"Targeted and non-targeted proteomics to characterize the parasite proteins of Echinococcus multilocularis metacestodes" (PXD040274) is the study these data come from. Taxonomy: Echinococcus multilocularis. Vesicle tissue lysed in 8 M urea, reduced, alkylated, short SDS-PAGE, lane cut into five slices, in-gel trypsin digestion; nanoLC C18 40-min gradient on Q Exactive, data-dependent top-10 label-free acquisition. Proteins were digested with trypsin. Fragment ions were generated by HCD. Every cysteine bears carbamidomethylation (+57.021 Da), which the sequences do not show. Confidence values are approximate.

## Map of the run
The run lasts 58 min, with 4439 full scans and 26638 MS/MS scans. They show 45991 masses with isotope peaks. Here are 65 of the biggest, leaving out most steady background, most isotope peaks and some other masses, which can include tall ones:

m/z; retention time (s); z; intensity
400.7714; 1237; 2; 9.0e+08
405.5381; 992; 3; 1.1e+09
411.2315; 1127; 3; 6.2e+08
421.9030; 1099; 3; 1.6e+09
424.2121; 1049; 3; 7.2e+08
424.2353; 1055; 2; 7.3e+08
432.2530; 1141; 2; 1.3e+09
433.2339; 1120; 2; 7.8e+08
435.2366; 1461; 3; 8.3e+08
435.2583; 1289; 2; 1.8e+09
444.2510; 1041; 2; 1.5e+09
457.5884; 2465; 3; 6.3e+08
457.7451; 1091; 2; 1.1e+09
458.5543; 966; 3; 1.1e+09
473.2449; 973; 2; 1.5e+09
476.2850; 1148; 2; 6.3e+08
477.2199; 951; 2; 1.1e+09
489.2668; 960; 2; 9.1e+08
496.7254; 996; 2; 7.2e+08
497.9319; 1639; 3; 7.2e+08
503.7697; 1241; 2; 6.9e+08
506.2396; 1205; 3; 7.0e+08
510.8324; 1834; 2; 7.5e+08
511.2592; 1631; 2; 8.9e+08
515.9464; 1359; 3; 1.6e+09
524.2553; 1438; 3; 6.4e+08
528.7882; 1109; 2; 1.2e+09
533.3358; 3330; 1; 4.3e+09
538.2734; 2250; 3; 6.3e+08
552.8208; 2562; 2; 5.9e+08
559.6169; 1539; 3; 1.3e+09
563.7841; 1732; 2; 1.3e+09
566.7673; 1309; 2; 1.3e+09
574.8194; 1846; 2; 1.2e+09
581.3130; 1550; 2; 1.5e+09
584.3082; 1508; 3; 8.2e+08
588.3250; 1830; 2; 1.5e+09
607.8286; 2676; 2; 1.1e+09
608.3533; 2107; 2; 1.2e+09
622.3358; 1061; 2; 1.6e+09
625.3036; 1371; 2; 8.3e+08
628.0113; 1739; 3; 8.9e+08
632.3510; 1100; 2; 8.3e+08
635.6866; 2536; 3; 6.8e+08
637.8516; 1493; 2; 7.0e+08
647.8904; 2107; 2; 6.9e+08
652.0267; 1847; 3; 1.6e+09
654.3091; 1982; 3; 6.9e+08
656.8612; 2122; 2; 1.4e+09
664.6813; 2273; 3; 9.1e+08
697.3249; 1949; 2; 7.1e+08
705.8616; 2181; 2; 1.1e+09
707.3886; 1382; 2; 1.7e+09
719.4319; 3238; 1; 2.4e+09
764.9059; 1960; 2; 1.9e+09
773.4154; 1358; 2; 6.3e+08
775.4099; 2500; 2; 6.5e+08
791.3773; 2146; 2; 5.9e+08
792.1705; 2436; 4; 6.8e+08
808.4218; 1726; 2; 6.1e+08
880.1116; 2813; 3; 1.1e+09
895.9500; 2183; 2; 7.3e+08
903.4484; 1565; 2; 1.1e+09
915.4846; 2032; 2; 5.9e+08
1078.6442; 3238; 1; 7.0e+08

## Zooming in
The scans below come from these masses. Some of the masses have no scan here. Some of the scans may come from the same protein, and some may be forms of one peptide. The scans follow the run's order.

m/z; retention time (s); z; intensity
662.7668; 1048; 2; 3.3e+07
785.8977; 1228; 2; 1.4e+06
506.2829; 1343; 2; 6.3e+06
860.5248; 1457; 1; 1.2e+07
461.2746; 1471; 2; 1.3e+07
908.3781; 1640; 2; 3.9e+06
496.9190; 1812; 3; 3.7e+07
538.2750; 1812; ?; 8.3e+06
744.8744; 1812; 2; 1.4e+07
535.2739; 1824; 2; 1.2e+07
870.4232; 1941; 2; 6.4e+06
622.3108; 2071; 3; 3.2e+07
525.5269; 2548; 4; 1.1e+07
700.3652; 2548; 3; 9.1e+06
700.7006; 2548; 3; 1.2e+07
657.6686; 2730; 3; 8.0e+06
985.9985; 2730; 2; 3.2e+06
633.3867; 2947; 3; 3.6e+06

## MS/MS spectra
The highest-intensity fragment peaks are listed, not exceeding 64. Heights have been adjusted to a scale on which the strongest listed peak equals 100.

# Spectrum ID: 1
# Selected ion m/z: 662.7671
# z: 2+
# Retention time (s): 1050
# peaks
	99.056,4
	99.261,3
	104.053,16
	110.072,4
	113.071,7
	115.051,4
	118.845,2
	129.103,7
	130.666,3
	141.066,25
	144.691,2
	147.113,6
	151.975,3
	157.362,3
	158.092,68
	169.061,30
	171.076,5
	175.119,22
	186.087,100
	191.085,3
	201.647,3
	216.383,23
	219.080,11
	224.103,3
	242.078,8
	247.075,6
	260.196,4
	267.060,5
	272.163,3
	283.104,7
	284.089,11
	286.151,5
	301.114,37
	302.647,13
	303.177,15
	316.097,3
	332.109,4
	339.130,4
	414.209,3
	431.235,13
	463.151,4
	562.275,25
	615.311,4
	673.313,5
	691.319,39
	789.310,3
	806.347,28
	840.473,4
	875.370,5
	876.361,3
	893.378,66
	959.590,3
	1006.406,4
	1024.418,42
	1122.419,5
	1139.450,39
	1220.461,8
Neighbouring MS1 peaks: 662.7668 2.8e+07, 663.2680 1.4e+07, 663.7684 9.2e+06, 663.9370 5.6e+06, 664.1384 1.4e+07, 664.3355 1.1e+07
Possible identities:
#1 NADMSDEMQQR: near certain
Protein: Dynein light chain (EmuJ_000941100, A0A068YHN2)
Peak labels: 104.053 is immonium M, 158.092 is a2+, 169.061 is b2-NH3+, 175.119 is y1+, 186.087 is b2+, 191.085 is internal MS-CO, 219.080 is internal MS, 247.075 is internal DM, 283.104 is b3-H2O+, 284.089 is b3-NH3+, 286.151 is y2-NH3+, 301.114 is b3+, 303.177 is y2+, 332.109 is internal SDE, 414.209 is y3-NH3+, 431.235 is y3+, 463.151 is internal MSDE, 562.275 is y4+, 673.313 is y5-H2O+, 691.319 is y5+, 806.347 is y6+, 875.370 is y7-H2O+, 893.378 is y7+, 1006.406 is y8-H2O+, 1024.418 is y8+, 1122.419 is y9-NH3+, 1139.450 is y9+

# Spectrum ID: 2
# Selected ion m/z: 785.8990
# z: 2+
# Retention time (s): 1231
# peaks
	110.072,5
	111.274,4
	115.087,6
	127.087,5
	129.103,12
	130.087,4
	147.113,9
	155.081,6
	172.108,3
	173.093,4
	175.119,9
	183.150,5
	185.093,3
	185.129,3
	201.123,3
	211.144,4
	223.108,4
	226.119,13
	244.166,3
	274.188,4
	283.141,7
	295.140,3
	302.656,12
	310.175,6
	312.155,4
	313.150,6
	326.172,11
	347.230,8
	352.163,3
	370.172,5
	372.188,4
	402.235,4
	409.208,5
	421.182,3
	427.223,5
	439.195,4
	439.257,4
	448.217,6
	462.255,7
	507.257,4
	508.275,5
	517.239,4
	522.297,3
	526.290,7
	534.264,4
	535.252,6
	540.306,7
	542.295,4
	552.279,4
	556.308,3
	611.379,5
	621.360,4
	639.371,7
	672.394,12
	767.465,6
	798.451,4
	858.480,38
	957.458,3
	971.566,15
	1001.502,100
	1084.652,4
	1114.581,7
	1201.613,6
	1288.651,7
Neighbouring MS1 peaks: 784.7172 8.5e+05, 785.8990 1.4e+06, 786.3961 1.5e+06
Possible identities:
#1 GPQSSIPSSSTGGGVPR: near certain
Protein: Cyclin protein FAM58A (EmuJ_000149700, A0A087VZB5)
Peak labels: 127.087 is a2+, 155.081 is b2+, 175.119 is y1+, 283.141 is b3+, 295.140 is internal PQS-H2O, 313.150 is internal PQS, 352.163 is b4-H2O+, 370.172 is b4+, 409.208 is y9++, 439.195 is b5-H2O+, 552.279 is b6-H2O+, 1001.502 is y11+, 1114.581 is y12+, 1201.613 is y13+, 1288.651 is y14+

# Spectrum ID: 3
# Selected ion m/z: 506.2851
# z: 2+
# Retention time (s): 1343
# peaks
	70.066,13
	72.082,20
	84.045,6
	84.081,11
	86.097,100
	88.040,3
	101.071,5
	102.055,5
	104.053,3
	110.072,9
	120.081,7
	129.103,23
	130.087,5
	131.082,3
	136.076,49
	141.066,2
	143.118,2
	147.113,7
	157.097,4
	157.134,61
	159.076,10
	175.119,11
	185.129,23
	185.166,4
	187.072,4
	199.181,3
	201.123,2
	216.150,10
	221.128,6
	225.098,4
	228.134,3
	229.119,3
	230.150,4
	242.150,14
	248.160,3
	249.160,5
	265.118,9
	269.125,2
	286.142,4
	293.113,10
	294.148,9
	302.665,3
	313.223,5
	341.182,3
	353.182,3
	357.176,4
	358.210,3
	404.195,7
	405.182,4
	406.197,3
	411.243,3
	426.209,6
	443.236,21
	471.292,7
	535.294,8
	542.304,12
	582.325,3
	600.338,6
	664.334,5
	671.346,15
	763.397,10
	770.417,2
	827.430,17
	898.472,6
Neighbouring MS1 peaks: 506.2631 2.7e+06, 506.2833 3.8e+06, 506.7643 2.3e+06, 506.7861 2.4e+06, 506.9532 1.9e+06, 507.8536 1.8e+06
Possible identities:
#1 IAGVEVPGNR: near certain
Protein: Cyclin protein FAM58A (EmuJ_000149700, A0A087VZB5)
Peak labels: 70.066 is immonium P, 72.082 is immonium V, 84.045 is immonium E-H2O, 86.097 is immonium L/I, 102.055 is immonium E, 129.103 is internal GV-CO, 157.097 is internal GV, 157.134 is a2+, 175.119 is y1+, 185.129 is b2+, 201.123 is internal VE-CO, 228.134 is internal AGV, 229.119 is internal VE, 242.150 is b3+, 269.125 is internal PGN, 357.176 is internal AGVE, 426.209 is y4-NH3+, 443.236 is y4+, 542.304 is y5+, 671.346 is y6+, 770.417 is y7+, 827.430 is y8+, 898.472 is y9+

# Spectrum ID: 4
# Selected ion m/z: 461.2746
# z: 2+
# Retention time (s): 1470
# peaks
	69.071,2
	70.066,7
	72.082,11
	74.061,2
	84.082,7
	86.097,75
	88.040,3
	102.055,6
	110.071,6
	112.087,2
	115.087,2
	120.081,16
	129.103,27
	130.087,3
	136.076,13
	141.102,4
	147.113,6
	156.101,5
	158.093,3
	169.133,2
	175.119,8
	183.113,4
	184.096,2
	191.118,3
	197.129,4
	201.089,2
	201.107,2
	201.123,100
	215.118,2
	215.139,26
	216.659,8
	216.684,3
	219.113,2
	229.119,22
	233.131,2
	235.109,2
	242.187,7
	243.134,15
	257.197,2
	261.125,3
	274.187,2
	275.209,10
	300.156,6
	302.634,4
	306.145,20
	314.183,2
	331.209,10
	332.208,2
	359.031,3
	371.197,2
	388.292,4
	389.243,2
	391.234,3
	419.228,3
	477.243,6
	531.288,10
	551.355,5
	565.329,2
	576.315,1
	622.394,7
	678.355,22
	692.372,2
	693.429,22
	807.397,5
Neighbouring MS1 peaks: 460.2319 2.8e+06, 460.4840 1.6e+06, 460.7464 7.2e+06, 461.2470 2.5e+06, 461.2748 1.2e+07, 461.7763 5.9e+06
Possible identities:
#1 DIAAYLKK: very likely
#2 DIAAYIKK: long shot
The sequence fits with Ile and with Leu.
Protein: Dynein light chain (EmuJ_000941100, A0A068YHN2)
Peak labels (first sequence): 84.082 is immonium K-NH3, 86.097 is immonium L/I, 88.040 is a1+, 129.103 is y1-H2O+, 130.087 is y1-NH3+, 136.076 is immonium Y, 147.113 is y1+, 201.123 is a2+, 229.119 is b2+, 235.109 is internal AY, 242.187 is internal LK, 257.197 is y2-H2O+, 275.209 is y2+, 300.156 is b3+, 306.145 is internal AAY, 371.197 is b4+, 388.292 is y3+, 419.228 is internal IAAY, 551.355 is y4+, 622.394 is y5+, 693.429 is y6+
Another precursor seems to contribute: LEFAEGVR (2+), giving 175.119 is y1+, 243.134 is b2+, 274.187 is y2+, 331.209 is y3+, 531.288 is y5+, 678.355 is y6+, 807.397 is y7+

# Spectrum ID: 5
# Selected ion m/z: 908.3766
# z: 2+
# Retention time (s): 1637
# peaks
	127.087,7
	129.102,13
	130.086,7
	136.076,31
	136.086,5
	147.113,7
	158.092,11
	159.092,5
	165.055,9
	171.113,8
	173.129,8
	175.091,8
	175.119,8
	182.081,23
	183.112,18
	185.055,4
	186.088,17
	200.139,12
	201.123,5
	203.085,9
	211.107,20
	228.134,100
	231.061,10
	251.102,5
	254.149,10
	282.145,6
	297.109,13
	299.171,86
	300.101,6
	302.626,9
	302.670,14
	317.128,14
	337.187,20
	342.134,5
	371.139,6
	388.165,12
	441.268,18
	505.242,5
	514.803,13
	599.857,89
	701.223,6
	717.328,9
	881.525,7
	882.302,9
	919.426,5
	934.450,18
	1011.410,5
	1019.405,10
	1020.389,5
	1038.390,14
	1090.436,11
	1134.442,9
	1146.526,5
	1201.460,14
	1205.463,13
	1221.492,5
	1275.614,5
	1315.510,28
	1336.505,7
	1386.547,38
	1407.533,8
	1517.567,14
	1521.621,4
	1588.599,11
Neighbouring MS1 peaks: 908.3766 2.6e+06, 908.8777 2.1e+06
Possible identities:
#1 INAMANYRPDEEDDY: near certain
Protein: Cyclin protein FAM58A (EmuJ_000149700, A0A087VZB5)
Peak labels: 136.076 is immonium Y, 158.092 is internal NA-CO, 175.091 is internal AM-CO, 182.081 is y1+, 186.088 is internal NA, 200.139 is a2+, 203.085 is internal AM, 211.107 is b2-NH3+, 228.134 is b2+, 231.061 is internal DD, 282.145 is b3-NH3+, 297.109 is y2+, 299.171 is b3+, 317.128 is internal NAM, 388.165 is internal NAMA, 701.223 is internal PDEEDD, 882.302 is y7+, 934.450 is b8+, 1020.389 is y8-H2O+, 1038.390 is y8+, 1146.526 is b10+, 1201.460 is y9+, 1315.510 is y10+, 1386.547 is y11+, 1517.567 is y12+, 1588.599 is y13+

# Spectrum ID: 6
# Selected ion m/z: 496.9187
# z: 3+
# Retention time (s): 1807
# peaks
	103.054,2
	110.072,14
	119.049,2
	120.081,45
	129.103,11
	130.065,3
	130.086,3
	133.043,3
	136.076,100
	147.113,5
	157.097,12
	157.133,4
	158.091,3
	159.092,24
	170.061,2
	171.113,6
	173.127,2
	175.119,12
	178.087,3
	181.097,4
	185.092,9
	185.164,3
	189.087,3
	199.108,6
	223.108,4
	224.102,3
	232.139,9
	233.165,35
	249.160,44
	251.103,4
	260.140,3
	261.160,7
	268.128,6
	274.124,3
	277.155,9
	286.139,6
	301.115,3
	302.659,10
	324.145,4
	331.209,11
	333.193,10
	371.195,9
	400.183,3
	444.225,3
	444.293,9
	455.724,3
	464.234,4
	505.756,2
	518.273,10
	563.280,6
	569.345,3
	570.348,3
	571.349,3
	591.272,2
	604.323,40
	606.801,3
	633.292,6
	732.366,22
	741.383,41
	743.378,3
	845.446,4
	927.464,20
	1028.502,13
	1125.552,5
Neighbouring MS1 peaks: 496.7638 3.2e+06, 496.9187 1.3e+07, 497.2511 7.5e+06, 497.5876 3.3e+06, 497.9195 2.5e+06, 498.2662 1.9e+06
Possible identities:
#1 LYSPTWHCIVGR: near certain
Protein: Dynein light chain (EmuJ_000941100, A0A068YHN2)
Peak labels: 110.072 is immonium H, 129.103 is internal VG-CO, 133.043 is immonium C(cam), 136.076 is immonium Y, 157.097 is internal VG, 158.091 is y1-NH3+, 159.092 is immonium W, 171.113 is internal PT-CO, 175.119 is y1+, 181.097 is internal PT-H2O, 185.092 is internal SP, 199.108 is internal PT, 223.108 is internal YS-CO, 232.139 is y2+, 249.160 is a2+, 251.103 is internal YS, 268.128 is internal SPT-H2O, 274.124 is internal CI, 277.155 is b2+, 286.139 is internal SPT, 324.145 is internal WH, 331.209 is y3+, 371.195 is y6++, 444.293 is y4+, 455.724 is y7-NH3++, 464.234 is y7++, 505.756 is y8-H2O++, 563.280 is y9++, 604.323 is y5+, 606.801 is y10++, 741.383 is y6+, 927.464 is y7+, 1028.502 is y8+, 1125.552 is y9+

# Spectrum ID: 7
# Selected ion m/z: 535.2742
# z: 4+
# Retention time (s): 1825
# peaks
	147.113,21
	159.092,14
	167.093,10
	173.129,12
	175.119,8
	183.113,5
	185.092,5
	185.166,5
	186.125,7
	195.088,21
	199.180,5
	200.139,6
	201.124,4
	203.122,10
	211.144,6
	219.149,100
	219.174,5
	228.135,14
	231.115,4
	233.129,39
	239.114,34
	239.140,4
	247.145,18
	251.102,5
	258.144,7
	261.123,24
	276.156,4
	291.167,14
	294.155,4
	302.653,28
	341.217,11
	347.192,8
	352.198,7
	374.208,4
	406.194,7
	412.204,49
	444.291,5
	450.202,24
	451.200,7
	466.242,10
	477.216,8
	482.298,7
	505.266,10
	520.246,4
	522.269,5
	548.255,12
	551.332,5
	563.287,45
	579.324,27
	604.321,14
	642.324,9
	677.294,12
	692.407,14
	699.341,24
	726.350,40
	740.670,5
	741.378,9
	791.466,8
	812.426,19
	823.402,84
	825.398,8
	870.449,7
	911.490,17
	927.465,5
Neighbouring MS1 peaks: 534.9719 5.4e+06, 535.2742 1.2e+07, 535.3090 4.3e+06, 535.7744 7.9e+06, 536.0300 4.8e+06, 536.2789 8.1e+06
Possible identities:
#1 KEFDKLYSPTWHCIVGR via the M+2 peak: very likely
Protein: Dynein light chain (EmuJ_000941100, A0A068YHN2)
Peak labels: 159.092 is immonium W, 175.119 is y1+, 258.144 is b2+, 294.155 is y5-NH3++, 444.291 is y4+, 520.246 is b4+, 563.287 is y9++, 604.321 is y5+, 741.378 is y6+, 927.465 is y7+

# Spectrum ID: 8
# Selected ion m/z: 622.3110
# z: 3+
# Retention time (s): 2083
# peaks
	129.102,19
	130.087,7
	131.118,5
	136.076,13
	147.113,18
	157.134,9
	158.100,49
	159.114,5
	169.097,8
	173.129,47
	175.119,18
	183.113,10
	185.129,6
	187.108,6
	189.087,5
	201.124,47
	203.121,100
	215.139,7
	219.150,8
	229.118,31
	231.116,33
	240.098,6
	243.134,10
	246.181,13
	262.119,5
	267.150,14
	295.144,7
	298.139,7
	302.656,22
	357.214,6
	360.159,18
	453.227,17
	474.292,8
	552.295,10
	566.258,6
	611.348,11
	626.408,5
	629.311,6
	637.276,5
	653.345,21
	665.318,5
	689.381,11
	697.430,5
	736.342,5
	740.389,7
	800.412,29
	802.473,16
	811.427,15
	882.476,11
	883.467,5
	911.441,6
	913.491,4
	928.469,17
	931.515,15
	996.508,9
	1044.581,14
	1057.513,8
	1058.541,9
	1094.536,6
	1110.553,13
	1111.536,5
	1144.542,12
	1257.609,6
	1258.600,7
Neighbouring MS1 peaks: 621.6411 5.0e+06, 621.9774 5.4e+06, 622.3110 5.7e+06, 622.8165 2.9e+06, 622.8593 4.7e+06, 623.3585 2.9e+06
Possible identities: not identified

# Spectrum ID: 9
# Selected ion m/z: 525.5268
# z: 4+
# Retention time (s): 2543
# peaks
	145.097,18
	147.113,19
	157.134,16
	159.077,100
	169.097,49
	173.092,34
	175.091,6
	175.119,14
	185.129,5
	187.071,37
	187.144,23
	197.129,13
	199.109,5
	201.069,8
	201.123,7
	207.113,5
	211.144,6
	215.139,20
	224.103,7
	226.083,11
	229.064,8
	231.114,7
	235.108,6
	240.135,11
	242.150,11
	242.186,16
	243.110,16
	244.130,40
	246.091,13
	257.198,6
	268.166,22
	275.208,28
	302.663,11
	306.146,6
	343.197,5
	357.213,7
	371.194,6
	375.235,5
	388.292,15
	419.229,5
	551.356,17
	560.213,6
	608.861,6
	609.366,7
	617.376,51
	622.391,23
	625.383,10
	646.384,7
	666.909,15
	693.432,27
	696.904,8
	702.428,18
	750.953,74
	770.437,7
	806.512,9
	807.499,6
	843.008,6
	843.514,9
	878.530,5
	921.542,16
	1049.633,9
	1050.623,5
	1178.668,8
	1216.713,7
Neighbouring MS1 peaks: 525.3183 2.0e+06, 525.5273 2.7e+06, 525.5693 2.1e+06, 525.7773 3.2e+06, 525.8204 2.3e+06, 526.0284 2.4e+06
Against scan 4, this peptide measures about 1177.54 Da heavier. Recurring here: scan 4's y1+, y2+, y3+, y4+, y5+ and y6+.
Possible identities:
#1 DAMNQFTIEKDIAAYLKK: near certain
Protein: Dynein light chain (EmuJ_000941100, A0A068YHN2)
Peak labels: 147.113 is y1+, 159.077 is a2+, 187.071 is b2+, 257.198 is y2-H2O+, 275.208 is y2+, 306.146 is internal AAY, 357.213 is internal KDI, 371.194 is internal DIAA, 388.292 is y3+, 419.229 is internal IAAY, 551.356 is y4+, 560.213 is b5+, 622.391 is y5+, 646.384 is y11++, 693.432 is y6+, 696.904 is y12++, 770.437 is y13++, 806.512 is y7+, 921.542 is y8+, 1049.633 is y9+, 1178.668 is y10+

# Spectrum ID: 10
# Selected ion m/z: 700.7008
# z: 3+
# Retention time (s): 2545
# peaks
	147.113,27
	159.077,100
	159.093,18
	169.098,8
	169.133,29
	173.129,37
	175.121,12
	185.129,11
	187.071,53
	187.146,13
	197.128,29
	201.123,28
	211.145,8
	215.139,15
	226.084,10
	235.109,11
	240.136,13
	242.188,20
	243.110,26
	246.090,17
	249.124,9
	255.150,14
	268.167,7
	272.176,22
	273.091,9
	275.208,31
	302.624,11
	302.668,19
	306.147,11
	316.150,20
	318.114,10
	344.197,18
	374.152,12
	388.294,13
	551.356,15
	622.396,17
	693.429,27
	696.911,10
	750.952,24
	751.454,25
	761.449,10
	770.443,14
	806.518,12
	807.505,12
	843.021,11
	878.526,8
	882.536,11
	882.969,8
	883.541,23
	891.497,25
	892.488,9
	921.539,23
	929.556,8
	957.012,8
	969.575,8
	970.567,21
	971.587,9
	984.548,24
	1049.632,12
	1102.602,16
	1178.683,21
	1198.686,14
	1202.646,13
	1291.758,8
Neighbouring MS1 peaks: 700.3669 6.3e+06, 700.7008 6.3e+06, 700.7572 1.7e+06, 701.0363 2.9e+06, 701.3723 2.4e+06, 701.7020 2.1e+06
Possible identities:
#1 DAMNQFTIEKDIAAYLKK via the M+1 peak: near certain
Protein: Dynein light chain (EmuJ_000941100, A0A068YHN2)
Peak labels: 147.113 is y1+, 159.077 is a2+, 187.071 is b2+, 275.208 is y2+, 306.147 is internal AAY, 318.114 is b3+, 374.152 is internal MNQ, 388.294 is y3+, 551.356 is y4+, 622.396 is y5+, 693.429 is y6+, 696.911 is y12++, 761.449 is y13-H2O++, 770.443 is y13++, 806.518 is y7+, 882.969 is y15-NH3++, 891.497 is y15++, 921.539 is y8+, 957.012 is y16++, 1049.632 is y9+, 1178.683 is y10+, 1291.758 is y11+

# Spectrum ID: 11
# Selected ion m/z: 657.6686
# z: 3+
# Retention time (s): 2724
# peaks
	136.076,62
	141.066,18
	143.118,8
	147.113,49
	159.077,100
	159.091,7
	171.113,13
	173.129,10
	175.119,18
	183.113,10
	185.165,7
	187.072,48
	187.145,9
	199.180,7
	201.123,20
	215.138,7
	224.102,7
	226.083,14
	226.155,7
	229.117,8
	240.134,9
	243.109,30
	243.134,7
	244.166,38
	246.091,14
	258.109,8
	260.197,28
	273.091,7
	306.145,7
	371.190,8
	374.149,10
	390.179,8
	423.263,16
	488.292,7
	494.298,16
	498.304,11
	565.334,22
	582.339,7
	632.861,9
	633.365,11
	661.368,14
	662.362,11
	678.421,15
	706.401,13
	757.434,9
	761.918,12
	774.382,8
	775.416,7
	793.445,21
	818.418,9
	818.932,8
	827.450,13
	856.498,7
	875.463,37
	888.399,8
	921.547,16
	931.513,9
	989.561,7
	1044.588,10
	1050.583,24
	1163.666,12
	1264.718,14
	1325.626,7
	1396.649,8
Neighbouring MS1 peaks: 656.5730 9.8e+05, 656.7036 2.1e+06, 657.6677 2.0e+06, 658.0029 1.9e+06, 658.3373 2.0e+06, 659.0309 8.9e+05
Compared with scan 9, this peptide measures about 128.09 Da lighter. The peaks in common include that scan's b2+ and y1+. Moved by the same mass: scan 9's y3+ to 260.197 (y2+ here), y4+ to 423.263 (y3+ here), y5+ to 494.298 (y4+ here), y6+ to 565.334 (y5+ here), y7+ to 678.421 (y6+ here).
Possible identities:
#1 DAMNQFTIEKDIAAYLK: near certain
Protein: Dynein light chain (EmuJ_000941100, A0A068YHN2)
Peak labels: 136.076 is immonium Y, 147.113 is y1+, 159.077 is a2+, 187.072 is b2+, 187.145 is internal TI-CO, 201.123 is internal DI-CO, 215.138 is internal TI, 229.117 is internal DI, 243.109 is internal NQ, 243.134 is internal IE, 246.091 is internal MN, 260.197 is y2+, 306.145 is internal AAY, 371.190 is internal DIAA, 374.149 is internal MNQ, 390.179 is internal NQF, 423.263 is y3+, 494.298 is y4+, 565.334 is y5+, 582.339 is y10++, 632.861 is y11++, 633.365 is y11++ M+1, 678.421 is y6+, 706.401 is y12++, 761.918 is y13-NH3++, 793.445 is y7+, 818.932 is y14-NH3++, 827.450 is y14++, 921.547 is y8+, 1050.583 is y9+, 1163.666 is y10+, 1264.718 is y11+

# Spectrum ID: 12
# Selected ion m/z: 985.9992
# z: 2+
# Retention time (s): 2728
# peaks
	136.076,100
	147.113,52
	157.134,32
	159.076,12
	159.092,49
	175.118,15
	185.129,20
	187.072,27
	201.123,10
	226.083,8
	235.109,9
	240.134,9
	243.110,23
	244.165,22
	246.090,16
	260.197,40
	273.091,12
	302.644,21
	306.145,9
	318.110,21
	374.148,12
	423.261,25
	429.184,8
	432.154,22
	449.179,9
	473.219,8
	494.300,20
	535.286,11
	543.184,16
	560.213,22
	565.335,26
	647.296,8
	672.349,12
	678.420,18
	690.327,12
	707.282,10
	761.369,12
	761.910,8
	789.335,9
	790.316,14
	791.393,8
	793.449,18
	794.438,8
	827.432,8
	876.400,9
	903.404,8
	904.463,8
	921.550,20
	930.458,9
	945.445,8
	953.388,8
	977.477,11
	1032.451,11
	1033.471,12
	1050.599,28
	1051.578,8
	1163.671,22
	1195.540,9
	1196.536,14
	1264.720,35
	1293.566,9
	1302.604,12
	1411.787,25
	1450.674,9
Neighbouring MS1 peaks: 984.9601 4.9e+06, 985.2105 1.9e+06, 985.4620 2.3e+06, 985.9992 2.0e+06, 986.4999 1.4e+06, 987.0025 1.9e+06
Same neutral mass as scan 11, at another charge and at about the same time. Recurring here: scan 11's y4+, y5+, y6+, y7+, y8+, y9+, y10+ and y11+.
Possible identities:
#1 DAMNQFTIEKDIAAYLK: near certain
Protein: Dynein light chain (EmuJ_000941100, A0A068YHN2)
Peak labels: 136.076 is immonium Y, 147.113 is y1+, 157.134 is internal IA-CO, 159.076 is a2+, 185.129 is internal IA, 187.072 is b2+, 235.109 is internal AY, 243.110 is internal NQ, 246.090 is internal MN, 260.197 is y2+, 306.145 is internal AAY, 318.110 is b3+, 374.148 is internal MNQ, 423.261 is y3+, 432.154 is b4+, 494.300 is y4+, 543.184 is b5-NH3+, 560.213 is b5+, 565.335 is y5+, 647.296 is b11++, 678.420 is y6+, 707.282 is b6+, 761.910 is y13-NH3++, 790.316 is b7-H2O+, 793.449 is y7+, 903.404 is b8-H2O+, 921.550 is y8+, 977.477 is prec-NH3++, 1032.451 is b9-H2O+, 1050.599 is y9+, 1163.671 is y10+, 1264.720 is y11+, 1293.566 is b11+, 1411.787 is y12+

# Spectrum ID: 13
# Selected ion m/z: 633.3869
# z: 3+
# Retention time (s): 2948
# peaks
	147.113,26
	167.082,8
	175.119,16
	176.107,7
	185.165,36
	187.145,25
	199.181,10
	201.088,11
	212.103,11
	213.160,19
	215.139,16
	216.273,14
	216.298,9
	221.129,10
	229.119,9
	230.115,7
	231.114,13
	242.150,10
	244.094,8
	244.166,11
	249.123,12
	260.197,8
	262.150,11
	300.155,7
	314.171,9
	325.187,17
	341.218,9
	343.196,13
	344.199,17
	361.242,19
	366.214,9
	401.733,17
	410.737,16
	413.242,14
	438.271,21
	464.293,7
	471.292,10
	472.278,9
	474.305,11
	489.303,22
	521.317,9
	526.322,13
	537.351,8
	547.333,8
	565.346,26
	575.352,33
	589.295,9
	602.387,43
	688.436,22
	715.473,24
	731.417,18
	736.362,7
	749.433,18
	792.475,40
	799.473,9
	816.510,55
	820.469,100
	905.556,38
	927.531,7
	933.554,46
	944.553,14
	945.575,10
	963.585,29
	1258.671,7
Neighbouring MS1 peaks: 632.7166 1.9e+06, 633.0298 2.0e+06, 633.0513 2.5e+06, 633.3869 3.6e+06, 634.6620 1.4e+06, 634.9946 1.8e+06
Possible identities:
#1 RPPLTPSAIFTLIQTIK via the M+2 peak: near certain
Protein: Cyclin protein FAM58A (EmuJ_000149700, A0A087VZB5)
Peak labels: 147.113 is y1+, 176.107 is b3++, 187.145 is internal LT-CO, 212.103 is internal QT-H2O, 215.139 is internal LT, 221.129 is internal FT-CO, 230.115 is internal QT, 231.114 is internal FT-H2O, 242.150 is internal IQ, 249.123 is internal FT, 260.197 is y2+, 325.187 is internal IQT-H2O, 343.196 is internal IQT, 361.242 is y3+, 366.214 is b7-H2O++, 401.733 is b8-H2O++, 410.737 is b8++, 464.293 is b4+, 471.292 is y4-H2O+, 472.278 is y4-NH3+, 489.303 is y4+, 537.351 is a5+, 547.333 is b5-H2O+, 565.346 is b5+, 602.387 is y5+, 715.473 is y6+, 731.417 is b7-H2O+, 749.433 is b7+, 792.475 is a8+, 816.510 is y7+, 820.469 is b8+, 905.556 is a9+, 933.554 is b9+, 945.575 is y8-H2O+, 963.585 is y8+

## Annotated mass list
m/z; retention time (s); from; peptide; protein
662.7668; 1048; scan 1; NADMSDEMQQR; Dynein light chain (A0A068YHN2)
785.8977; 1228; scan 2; GPQSSIPSSSTGGGVPR; Cyclin protein FAM58A (A0A087VZB5)
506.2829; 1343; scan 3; IAGVEVPGNR; Cyclin protein FAM58A (A0A087VZB5)
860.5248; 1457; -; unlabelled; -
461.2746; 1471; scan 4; DIAAYLKK; Dynein light chain (A0A068YHN2)
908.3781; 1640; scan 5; INAMANYRPDEEDDY; Cyclin protein FAM58A (A0A087VZB5)
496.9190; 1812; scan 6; LYSPTWHCIVGR; Dynein light chain (A0A068YHN2)
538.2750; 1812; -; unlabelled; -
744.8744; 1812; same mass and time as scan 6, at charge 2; LYSPTWHCIVGR; Dynein light chain (A0A068YHN2)
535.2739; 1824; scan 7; KEFDKLYSPTWHCIVGR via the M+2 peak; Dynein light chain (A0A068YHN2)
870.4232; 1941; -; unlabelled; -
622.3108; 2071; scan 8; unlabelled; -
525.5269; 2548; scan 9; DAMNQFTIEKDIAAYLKK; Dynein light chain (A0A068YHN2)
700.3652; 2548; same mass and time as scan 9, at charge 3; DAMNQFTIEKDIAAYLKK; Dynein light chain (A0A068YHN2)
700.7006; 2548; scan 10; DAMNQFTIEKDIAAYLKK via the M+1 peak; Dynein light chain (A0A068YHN2)
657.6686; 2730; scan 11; DAMNQFTIEKDIAAYLK; Dynein light chain (A0A068YHN2)
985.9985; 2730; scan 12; DAMNQFTIEKDIAAYLK; Dynein light chain (A0A068YHN2)
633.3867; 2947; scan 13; RPPLTPSAIFTLIQTIK via the M+2 peak; Cyclin protein FAM58A (A0A087VZB5)

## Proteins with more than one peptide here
- Scans 1, 4, 6, 7, 9, 10, 11 and 12: 6 peptides of Dynein light chain (EmuJ_000941100, A0A068YHN2). These scans cover residues 13-23 and 30-63 of its 92 residues.
- Scans 2, 3, 5 and 13: 4 peptides of Cyclin protein FAM58A (EmuJ_000149700, A0A087VZB5). These scans cover residues 14-30, 42-58, 298-307 and 343-357 of its 357 residues.